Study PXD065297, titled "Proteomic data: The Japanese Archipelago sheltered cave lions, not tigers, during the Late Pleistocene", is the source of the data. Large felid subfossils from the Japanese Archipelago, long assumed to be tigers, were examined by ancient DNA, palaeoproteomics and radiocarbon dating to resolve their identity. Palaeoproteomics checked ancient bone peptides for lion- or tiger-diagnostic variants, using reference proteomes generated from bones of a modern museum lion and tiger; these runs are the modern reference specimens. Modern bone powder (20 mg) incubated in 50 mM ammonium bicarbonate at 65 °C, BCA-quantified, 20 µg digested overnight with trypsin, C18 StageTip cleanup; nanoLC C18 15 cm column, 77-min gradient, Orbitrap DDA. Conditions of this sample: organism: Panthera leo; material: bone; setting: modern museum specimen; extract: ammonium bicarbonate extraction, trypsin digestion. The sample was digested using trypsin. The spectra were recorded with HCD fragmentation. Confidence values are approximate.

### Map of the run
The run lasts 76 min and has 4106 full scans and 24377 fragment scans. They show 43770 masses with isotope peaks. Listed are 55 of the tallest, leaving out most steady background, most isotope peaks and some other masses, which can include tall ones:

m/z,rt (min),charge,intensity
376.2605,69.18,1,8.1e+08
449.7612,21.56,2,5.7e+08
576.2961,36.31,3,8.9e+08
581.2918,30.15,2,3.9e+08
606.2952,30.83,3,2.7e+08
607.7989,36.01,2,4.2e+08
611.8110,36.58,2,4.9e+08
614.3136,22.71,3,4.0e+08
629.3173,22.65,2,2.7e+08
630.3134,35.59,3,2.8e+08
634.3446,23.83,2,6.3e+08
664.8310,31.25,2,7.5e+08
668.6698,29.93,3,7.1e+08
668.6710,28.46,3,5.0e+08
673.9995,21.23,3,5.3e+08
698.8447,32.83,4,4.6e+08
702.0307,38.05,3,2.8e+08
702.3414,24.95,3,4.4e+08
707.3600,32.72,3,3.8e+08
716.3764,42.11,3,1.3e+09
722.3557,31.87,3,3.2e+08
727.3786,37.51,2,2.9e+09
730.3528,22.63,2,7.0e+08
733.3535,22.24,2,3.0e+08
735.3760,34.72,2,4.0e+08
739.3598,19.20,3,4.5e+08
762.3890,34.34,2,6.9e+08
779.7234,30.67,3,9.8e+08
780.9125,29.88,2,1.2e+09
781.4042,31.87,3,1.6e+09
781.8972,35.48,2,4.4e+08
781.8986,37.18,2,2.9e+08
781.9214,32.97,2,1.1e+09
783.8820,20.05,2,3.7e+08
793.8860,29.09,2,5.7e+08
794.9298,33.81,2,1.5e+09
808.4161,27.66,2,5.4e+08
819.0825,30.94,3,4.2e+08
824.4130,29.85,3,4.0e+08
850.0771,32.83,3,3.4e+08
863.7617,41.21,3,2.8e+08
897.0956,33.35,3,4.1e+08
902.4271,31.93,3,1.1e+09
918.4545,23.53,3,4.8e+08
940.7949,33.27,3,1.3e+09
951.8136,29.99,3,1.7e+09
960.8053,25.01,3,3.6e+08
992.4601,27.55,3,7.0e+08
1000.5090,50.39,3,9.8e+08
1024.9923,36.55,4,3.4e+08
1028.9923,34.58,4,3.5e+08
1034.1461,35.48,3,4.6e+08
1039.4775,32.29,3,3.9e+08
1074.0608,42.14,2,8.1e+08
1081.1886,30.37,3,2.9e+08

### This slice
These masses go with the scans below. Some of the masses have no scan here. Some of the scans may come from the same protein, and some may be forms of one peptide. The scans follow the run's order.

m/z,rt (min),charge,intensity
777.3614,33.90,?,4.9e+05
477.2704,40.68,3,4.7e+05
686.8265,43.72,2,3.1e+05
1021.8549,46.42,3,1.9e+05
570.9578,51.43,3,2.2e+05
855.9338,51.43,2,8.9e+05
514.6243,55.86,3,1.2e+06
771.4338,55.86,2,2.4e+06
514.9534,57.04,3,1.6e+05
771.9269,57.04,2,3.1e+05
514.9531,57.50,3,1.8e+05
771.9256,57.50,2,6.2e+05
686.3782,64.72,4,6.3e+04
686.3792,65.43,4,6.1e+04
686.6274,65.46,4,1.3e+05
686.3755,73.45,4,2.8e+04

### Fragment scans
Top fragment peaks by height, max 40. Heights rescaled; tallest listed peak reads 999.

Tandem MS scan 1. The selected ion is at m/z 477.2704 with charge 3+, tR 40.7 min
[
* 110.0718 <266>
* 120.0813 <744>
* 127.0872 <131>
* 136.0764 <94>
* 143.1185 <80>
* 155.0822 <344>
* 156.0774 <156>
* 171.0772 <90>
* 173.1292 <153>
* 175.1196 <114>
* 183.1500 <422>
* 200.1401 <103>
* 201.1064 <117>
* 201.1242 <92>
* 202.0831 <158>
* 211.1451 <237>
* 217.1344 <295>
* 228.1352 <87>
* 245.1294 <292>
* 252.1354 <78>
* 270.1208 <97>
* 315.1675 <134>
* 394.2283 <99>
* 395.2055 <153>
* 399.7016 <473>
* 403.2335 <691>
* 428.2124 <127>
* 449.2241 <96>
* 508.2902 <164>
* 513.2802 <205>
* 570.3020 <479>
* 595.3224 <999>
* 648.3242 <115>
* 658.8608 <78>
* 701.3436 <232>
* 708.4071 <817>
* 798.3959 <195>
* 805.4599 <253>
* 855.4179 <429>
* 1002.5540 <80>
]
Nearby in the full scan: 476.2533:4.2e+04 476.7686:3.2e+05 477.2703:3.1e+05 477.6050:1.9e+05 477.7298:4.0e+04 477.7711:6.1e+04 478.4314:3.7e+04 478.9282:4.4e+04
Potential peptides:
1) LSNLLQLHLQHN	80%
Peak annotations:
* 270.1208 = y2
* 648.3242 = y5
* 1002.5540 = y8
* 658.8608 = y11^2
* 201.1242 = b2
* 315.1675 = b3
* 173.1292 = a2
* 110.0718 = imm(H)

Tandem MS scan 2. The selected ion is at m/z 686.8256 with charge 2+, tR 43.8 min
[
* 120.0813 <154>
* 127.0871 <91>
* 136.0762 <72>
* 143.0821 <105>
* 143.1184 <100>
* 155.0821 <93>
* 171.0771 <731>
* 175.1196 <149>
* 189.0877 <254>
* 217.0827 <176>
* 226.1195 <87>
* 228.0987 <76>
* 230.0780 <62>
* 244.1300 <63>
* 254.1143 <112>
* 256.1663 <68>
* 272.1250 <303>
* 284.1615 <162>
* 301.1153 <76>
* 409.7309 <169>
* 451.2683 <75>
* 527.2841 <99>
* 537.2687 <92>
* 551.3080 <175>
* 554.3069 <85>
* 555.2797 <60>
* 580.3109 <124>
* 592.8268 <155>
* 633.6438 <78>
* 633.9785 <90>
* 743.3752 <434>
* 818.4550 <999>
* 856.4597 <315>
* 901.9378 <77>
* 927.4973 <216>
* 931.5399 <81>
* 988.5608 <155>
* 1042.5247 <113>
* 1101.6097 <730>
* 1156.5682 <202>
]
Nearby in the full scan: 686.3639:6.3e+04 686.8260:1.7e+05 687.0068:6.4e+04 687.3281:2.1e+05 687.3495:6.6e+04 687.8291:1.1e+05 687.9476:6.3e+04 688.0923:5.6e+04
Potential peptides:
1) SENDALYEYLR	99%
Peak annotations:
* 175.1196 = y1
* 451.2683 = y3
* 580.3109 = y4
* 743.3752 = y5
* 856.4597 = y6
* 927.4973 = y7
* 1042.5247 = y8
* 1156.5682 = y9
* 217.0827 = b2
* 189.0877 = a2
* 301.1153 = internal NDA
* 136.0762 = imm(Y)

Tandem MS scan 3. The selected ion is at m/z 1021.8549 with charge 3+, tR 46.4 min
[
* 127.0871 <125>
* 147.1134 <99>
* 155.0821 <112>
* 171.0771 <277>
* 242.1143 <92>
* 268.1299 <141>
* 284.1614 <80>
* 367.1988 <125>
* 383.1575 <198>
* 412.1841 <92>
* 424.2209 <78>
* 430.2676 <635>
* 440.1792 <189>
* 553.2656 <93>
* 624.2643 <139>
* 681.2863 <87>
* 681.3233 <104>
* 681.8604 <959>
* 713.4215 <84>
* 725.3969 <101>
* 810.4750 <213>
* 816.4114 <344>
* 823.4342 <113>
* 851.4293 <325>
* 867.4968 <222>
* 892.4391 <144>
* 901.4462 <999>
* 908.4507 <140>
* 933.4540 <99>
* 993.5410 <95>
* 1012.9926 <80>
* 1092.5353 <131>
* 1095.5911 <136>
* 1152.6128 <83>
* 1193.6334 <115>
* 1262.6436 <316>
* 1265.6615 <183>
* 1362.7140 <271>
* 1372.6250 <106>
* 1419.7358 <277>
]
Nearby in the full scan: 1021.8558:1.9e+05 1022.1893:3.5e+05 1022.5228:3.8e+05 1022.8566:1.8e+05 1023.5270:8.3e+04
Potential peptides:
1) GIP[Oxidation]GPVGEQGLP[Oxidation]GAP[Oxidation]GPDGPP[Oxidation]GPMGPP[Oxidation]GLP[Oxidation]GLK	35%
Peak annotations:
* 147.1134 = y1
* 430.2676 = y4
* 713.4215 = y7
* 810.4750 = y8
* 867.4968 = y9
* 1095.5911 = y11
* 1152.6128 = y12
* 1265.6615 = y13
* 1362.7140 = y14
* 681.8604 = y14^2
* 1419.7358 = y15
* 816.4114 = y17^2
* 901.4462 = y19^2
* 284.1614 = b3
* 851.4293 = b9
* 908.4507 = b10
* 1262.6436 = b14
* 892.4391 = y19-H2O^2
* 1012.9926 = y22-H2O^2
* 823.4342 = a9
* 127.0871 = internal GP-CO
* 155.0821 = internal GP
* 171.0771 = internal P[Oxidation]G
* 242.1143 = internal P[Oxidation]GA
* 268.1299 = internal P[Oxidation]GP
* 367.1988 = internal P[Oxidation]GPV
* 383.1575 = internal P[Oxidation]GPD
* 412.1841 = internal P[Oxidation]GAP[Oxidation]G
* 424.2209 = internal P[Oxidation]GPVG
* 440.1792 = internal P[Oxidation]GPDG
* 553.2656 = internal P[Oxidation]GPVGE

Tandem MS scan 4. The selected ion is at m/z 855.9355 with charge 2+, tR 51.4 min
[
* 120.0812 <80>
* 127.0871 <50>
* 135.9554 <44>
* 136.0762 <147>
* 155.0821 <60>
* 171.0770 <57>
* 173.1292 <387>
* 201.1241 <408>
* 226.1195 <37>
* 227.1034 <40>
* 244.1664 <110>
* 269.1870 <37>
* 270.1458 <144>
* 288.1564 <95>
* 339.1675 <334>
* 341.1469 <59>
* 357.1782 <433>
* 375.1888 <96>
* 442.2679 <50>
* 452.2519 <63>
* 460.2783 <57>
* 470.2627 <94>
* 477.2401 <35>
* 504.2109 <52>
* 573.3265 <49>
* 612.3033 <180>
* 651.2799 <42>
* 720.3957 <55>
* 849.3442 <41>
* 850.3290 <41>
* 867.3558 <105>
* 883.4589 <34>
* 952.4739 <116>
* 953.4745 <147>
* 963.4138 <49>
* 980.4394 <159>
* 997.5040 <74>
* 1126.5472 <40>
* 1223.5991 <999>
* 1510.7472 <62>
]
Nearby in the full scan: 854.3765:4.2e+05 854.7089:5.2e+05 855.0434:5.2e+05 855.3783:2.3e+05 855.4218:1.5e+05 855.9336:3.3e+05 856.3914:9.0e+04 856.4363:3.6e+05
Potential peptides:
1) SISSIPENYFSELPK	99%
Peak annotations:
* 244.1664 = y2
* 573.3265 = y5
* 720.3957 = y6
* 883.4589 = y7
* 997.5040 = y8
* 1126.5472 = y9
* 1223.5991 = y10
* 612.3033 = y10^2
* 1510.7472 = y13
* 201.1241 = b2
* 288.1564 = b3
* 375.1888 = b4
* 270.1458 = b3-H2O
* 357.1782 = b4-H2O
* 470.2627 = b5-H2O
* 173.1292 = a2
* 227.1034 = internal PE
* 341.1469 = internal PEN
* 504.2109 = internal PENY
* 651.2799 = internal PENYF
* 120.0812 = imm(F)
* 136.0762 = imm(Y)

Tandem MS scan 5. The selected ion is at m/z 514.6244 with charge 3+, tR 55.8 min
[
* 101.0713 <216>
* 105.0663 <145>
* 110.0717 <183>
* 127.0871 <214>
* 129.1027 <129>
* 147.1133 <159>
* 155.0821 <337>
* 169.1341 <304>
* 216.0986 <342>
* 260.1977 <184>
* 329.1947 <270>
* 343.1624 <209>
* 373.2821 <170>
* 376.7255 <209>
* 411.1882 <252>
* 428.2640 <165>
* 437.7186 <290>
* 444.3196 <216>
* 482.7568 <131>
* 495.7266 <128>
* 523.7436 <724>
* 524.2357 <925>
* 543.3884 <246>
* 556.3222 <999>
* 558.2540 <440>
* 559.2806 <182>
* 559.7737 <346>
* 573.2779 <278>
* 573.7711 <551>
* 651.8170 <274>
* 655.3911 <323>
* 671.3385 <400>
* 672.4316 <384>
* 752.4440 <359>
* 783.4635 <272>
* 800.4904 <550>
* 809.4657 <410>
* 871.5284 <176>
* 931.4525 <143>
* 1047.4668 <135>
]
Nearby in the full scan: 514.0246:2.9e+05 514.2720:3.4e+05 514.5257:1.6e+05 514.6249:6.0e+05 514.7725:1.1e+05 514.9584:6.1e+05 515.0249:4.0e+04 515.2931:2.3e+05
Potential peptides:
1) SQLDNLAQEVALLK	99%
Peak annotations:
* 147.1133 = y1
* 260.1977 = y2
* 373.2821 = y3
* 444.3196 = y4
* 543.3884 = y5
* 672.4316 = y6
* 800.4904 = y7
* 871.5284 = y8
* 216.0986 = b2
* 558.2540 = b5
* 671.3385 = b6
* 129.1027 = y1-H2O
* 783.4635 = y7-NH3
* 343.1624 = internal LDN
* 101.0713 = imm(Q)

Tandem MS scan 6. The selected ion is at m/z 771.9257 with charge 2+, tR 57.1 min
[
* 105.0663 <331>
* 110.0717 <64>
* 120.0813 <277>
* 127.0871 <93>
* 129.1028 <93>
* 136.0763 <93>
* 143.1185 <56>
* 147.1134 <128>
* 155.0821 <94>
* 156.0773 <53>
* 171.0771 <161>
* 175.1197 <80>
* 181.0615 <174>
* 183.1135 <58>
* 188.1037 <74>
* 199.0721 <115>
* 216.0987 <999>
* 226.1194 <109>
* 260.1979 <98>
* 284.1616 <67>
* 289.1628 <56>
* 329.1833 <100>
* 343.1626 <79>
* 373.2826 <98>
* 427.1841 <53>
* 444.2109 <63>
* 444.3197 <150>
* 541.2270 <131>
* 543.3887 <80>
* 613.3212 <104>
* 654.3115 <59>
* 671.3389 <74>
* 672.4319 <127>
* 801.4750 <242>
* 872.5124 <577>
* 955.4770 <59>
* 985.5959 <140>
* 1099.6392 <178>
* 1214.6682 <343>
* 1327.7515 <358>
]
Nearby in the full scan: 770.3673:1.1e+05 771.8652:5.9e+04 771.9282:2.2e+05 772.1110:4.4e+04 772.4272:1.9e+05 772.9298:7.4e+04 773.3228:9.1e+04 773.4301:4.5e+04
Relative to scan 5, this peptide measures about 0.99 Da heavier. Recurring here: scan 5's b2, b6, y1, y2, y3, y4, y5 and y6. Shifted by that mass: that scan's y7 to 801.4750, y8 to 872.5124.
Potential peptides:
1) SQLDNLAQ[Deamidated]EVALLK	99%
Peak annotations:
* 147.1134 = y1
* 260.1979 = y2
* 373.2826 = y3
* 444.3197 = y4
* 543.3887 = y5
* 672.4319 = y6
* 801.4750 = y7
* 872.5124 = y8
* 985.5959 = y9
* 1099.6392 = y10
* 1214.6682 = y11
* 1327.7515 = y12
* 216.0987 = b2
* 329.1833 = b3
* 444.2109 = b4
* 671.3389 = b6
* 129.1028 = y1-H2O
* 199.0721 = b2-NH3
* 427.1841 = b4-NH3
* 541.2270 = b5-NH3
* 654.3115 = b6-NH3
* 188.1037 = a2
* 343.1626 = internal LDN

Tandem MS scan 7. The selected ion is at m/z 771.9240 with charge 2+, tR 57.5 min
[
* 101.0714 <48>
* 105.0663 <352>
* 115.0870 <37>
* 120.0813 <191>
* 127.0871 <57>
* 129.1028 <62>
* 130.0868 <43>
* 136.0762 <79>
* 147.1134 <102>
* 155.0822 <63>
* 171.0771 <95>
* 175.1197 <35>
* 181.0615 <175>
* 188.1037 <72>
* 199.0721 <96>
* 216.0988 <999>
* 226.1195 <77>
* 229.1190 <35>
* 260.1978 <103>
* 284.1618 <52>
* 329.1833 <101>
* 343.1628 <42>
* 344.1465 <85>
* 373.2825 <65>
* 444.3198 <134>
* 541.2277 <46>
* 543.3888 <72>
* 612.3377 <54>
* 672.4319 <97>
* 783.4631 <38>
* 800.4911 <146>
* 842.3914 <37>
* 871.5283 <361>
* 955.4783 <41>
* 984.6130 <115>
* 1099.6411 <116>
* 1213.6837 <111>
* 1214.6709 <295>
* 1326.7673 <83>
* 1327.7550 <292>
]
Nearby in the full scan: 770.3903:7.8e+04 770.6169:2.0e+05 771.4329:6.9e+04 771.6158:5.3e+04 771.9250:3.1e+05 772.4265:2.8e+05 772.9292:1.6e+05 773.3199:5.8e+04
The same precursor as scan 6 and at about the same time. A modification may sit on another residue here, which would move the fragments between the two sites. The peaks in common include that scan's y2, y3, y4, y5, y6, y10, y11 and y12.
Potential peptides:
1) SQLDN[Deamidated]LAQEVALLK	99%
Peak annotations:
* 147.1134 = y1
* 260.1978 = y2
* 373.2825 = y3
* 444.3198 = y4
* 543.3888 = y5
* 672.4319 = y6
* 800.4911 = y7
* 871.5283 = y8
* 984.6130 = y9
* 1099.6411 = y10
* 1214.6709 = y11
* 1327.7550 = y12
* 216.0988 = b2
* 329.1833 = b3
* 129.1028 = y1-H2O
* 130.0868 = y1-NH3
* 783.4631 = y7-NH3
* 199.0721 = b2-NH3
* 541.2277 = b5-H2O
* 188.1037 = a2
* 229.1190 = internal LD
* 344.1465 = internal LDN[Deamidated]
* 101.0714 = imm(Q)

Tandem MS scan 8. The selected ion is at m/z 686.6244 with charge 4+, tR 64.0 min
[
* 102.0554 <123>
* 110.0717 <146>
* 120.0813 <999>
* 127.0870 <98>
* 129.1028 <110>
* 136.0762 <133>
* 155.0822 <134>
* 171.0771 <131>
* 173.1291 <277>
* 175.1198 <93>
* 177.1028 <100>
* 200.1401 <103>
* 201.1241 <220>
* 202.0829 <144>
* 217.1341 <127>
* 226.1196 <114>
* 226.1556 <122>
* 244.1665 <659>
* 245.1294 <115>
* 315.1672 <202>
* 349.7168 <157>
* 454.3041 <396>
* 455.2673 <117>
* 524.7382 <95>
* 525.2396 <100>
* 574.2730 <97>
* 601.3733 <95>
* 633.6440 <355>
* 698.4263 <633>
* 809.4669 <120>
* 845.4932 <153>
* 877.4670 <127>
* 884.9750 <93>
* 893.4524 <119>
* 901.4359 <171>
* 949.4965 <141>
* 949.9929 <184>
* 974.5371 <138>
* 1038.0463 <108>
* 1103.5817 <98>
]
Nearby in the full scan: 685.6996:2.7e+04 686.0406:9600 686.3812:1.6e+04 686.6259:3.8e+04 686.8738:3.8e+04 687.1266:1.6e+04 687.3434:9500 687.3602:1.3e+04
Potential peptides:
1) LSNLLQLHLQHNN[Deamidated]LEEFPFPLPK picked at isotope +1	75%
2) LSNLLQLHLQ[Deamidated]HNNLEEFPFPLPK picked at isotope +1	15%
Peak annotations (best match):
* 244.1665 = y2
* 454.3041 = y4
* 601.3733 = y5
* 698.4263 = y6
* 349.7168 = y6^2
* 845.4932 = y7
* 974.5371 = y8
* 1103.5817 = y9
* 201.1241 = b2
* 315.1672 = b3
* 884.9750 = b15^2
* 949.4965 = b16^2
* 129.1028 = y1-H2O
* 226.1556 = y2-H2O
* 173.1291 = a2
* 202.0829 = internal SN
* 217.1341 = internal FP-CO
* 245.1294 = internal FP
* 455.2673 = internal PFPL
* 102.0554 = imm(E)
* 110.0717 = imm(H)
* 120.0813 = imm(F)
* 949.9929 = b16^2 13C

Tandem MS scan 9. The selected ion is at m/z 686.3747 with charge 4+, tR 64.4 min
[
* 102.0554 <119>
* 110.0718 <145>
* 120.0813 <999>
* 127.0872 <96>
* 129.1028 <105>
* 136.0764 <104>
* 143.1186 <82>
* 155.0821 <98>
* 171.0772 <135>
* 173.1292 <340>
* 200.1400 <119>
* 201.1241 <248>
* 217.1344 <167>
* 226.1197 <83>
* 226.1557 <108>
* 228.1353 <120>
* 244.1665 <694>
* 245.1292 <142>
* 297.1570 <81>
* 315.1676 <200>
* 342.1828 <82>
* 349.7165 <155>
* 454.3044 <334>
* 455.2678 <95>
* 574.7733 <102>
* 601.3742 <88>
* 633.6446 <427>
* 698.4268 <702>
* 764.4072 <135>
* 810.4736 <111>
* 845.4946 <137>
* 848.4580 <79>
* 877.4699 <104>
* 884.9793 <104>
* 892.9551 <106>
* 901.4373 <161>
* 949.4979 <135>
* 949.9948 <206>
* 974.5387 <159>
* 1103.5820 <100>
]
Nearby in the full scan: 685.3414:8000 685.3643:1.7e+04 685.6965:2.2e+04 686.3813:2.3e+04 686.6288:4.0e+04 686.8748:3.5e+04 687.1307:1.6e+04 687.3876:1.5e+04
Potential peptides:
1) LSNLLQLHLQHNN[Deamidated]LEEFPFPLPK	25%
2) LSNLLQLHLQHN[Deamidated]NLEEFPFPLPK	25%
3) LSNLLQ[Deamidated]LHLQHNNLEEFPFPLPK	20%
4) LSNLLQLHLQ[Deamidated]HNNLEEFPFPLPK	15%
Peak annotations (best match):
* 244.1665 = y2
* 454.3044 = y4
* 601.3742 = y5
* 698.4268 = y6
* 349.7165 = y6^2
* 845.4946 = y7
* 974.5387 = y8
* 1103.5820 = y9
* 201.1241 = b2
* 315.1676 = b3
* 884.9793 = b15^2
* 949.4979 = b16^2
* 129.1028 = y1-H2O
* 226.1557 = y2-H2O
* 297.1570 = b3-H2O
* 173.1292 = a2
* 200.1400 = internal NL-CO
* 217.1344 = internal FP-CO
* 228.1353 = internal NL
* 245.1292 = internal FP
* 342.1828 = internal PFP
* 455.2678 = internal PFPL
* 102.0554 = imm(E)
* 110.0718 = imm(H)
* 120.0813 = imm(F)
* 949.9948 = b16^2 13C

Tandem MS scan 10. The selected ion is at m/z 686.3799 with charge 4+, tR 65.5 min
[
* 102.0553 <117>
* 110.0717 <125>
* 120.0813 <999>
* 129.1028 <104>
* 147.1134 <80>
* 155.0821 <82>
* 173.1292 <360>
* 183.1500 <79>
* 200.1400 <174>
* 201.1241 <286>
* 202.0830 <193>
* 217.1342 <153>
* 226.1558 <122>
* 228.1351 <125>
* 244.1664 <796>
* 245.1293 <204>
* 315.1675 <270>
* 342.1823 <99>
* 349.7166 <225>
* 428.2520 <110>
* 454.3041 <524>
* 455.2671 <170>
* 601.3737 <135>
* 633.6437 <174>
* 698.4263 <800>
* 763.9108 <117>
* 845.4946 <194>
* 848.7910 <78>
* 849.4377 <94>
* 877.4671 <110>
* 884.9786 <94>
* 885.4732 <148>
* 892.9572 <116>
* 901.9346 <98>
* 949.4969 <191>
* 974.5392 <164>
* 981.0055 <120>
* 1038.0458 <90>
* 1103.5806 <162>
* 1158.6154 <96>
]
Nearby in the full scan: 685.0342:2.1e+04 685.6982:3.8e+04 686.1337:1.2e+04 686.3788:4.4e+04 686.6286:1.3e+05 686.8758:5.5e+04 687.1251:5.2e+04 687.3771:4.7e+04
Potential peptides:
1) LSNLLQLHLQHN[Deamidated]NLEEFPFPLPK	30%
2) LSNLLQLHLQHNN[Deamidated]LEEFPFPLPK	30%
3) LSNLLQLHLQ[Deamidated]HNNLEEFPFPLPK	25%
Peak annotations (best match):
* 147.1134 = y1
* 244.1664 = y2
* 454.3041 = y4
* 601.3737 = y5
* 698.4263 = y6
* 349.7166 = y6^2
* 845.4946 = y7
* 974.5392 = y8
* 1103.5806 = y9
* 981.0055 = y16^2
* 201.1241 = b2
* 315.1675 = b3
* 428.2520 = b4
* 763.9108 = b13^2
* 884.9786 = b15^2
* 949.4969 = b16^2
* 129.1028 = y1-H2O
* 226.1558 = y2-H2O
* 173.1292 = a2
* 200.1400 = internal NL-CO
* 202.0830 = internal SN
* 217.1342 = internal FP-CO
* 228.1351 = internal NL
* 245.1293 = internal FP
* 342.1823 = internal PFP
* 455.2671 = internal PFPL
* 102.0553 = imm(E)
* 110.0717 = imm(H)
* 120.0813 = imm(F)
* 885.4732 = b15^2 13C

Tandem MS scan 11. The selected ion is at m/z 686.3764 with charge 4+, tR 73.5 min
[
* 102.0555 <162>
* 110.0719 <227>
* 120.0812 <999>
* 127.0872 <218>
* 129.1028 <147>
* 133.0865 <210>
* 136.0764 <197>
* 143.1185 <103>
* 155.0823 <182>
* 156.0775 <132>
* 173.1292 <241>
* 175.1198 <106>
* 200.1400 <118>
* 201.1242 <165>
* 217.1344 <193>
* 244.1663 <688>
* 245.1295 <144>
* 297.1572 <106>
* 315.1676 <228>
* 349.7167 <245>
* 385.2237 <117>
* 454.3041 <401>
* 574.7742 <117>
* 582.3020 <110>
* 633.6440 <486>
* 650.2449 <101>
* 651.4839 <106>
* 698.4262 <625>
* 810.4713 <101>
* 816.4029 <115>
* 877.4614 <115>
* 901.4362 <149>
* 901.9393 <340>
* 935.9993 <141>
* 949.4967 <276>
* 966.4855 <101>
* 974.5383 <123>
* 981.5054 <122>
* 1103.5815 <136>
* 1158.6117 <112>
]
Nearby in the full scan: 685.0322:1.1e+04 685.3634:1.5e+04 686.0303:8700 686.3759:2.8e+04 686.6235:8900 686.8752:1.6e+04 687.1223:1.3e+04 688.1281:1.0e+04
Potential peptides:
1) LSNLLQLHLQHN[Deamidated]NLEEFPFPLPK	30%
2) LSNLLQLHLQHNN[Deamidated]LEEFPFPLPK	30%
3) LSNLLQLHLQHNNLEEFPFPLPK picked at isotope +1	10%
4) LSNLLQ[Deamidated]LHLQHNNLEEFPFPLPK	10%
Peak annotations (best match):
* 244.1663 = y2
* 454.3041 = y4
* 698.4262 = y6
* 349.7167 = y6^2
* 974.5383 = y8
* 1103.5815 = y9
* 201.1242 = b2
* 315.1676 = b3
* 949.4967 = b16^2
* 129.1028 = y1-H2O
* 297.1572 = b3-H2O
* 173.1292 = a2
* 217.1344 = internal FP-CO
* 245.1295 = internal FP
* 102.0555 = imm(E)
* 110.0719 = imm(H)
* 120.0812 = imm(F)

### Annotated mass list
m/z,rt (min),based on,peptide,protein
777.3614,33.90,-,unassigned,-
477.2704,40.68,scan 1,LSNLLQLHLQHN (uncertain),"OMD, if the peptide is right"
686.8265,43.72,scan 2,SENDALYEYLR,CLEC3B
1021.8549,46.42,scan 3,GIP[Oxidation]GPVGEQGLP[Oxidation]GAP[Oxidation]GPDGPP[Oxidation]GPMGPP[Oxidation]GLP[Oxidation]GLK (only a guess),"COL5A1, if the peptide is right"
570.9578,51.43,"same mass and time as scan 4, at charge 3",SISSIPENYFSELPK,OMD
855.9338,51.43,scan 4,SISSIPENYFSELPK,OMD
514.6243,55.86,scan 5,SQLDNLAQEVALLK,CLEC3B
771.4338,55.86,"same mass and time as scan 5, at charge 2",SQLDNLAQEVALLK,CLEC3B
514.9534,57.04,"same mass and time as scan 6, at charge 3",SQLDNLAQ[Deamidated]EVALLK,CLEC3B
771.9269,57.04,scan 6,SQLDNLAQ[Deamidated]EVALLK,CLEC3B
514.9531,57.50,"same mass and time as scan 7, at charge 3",SQLDN[Deamidated]LAQEVALLK,CLEC3B
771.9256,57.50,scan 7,SQLDN[Deamidated]LAQEVALLK,CLEC3B
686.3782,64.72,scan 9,LSNLLQLHLQHNN[Deamidated]LEEFPFPLPK (site uncertain),OMD
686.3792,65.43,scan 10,LSNLLQLHLQHN[Deamidated]NLEEFPFPLPK (only a guess),"OMD, if the peptide is right"
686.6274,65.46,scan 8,LSNLLQLHLQHNN[Deamidated]LEEFPFPLPK picked at isotope +1 (uncertain),OMD
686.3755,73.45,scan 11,LSNLLQLHLQHN[Deamidated]NLEEFPFPLPK (only a guess),"OMD, if the peptide is right"

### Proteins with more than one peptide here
- Scans 2, 5, 6 and 7: 2 peptides of C-type lectin domain family 3 member B (CLEC3B, A0A8C8WF37, Panthera leo). These scans cover residues 49-62 and 112-122 of its 202 residues.
- Scans 4, 8 and 9: 2 peptides of Osteomodulin (OMD, A0A8C8XXP0, Panthera leo). These scans cover residues 140-162 and 244-258 of its 415 residues. Scans 1, 10 and 11 may belong here too.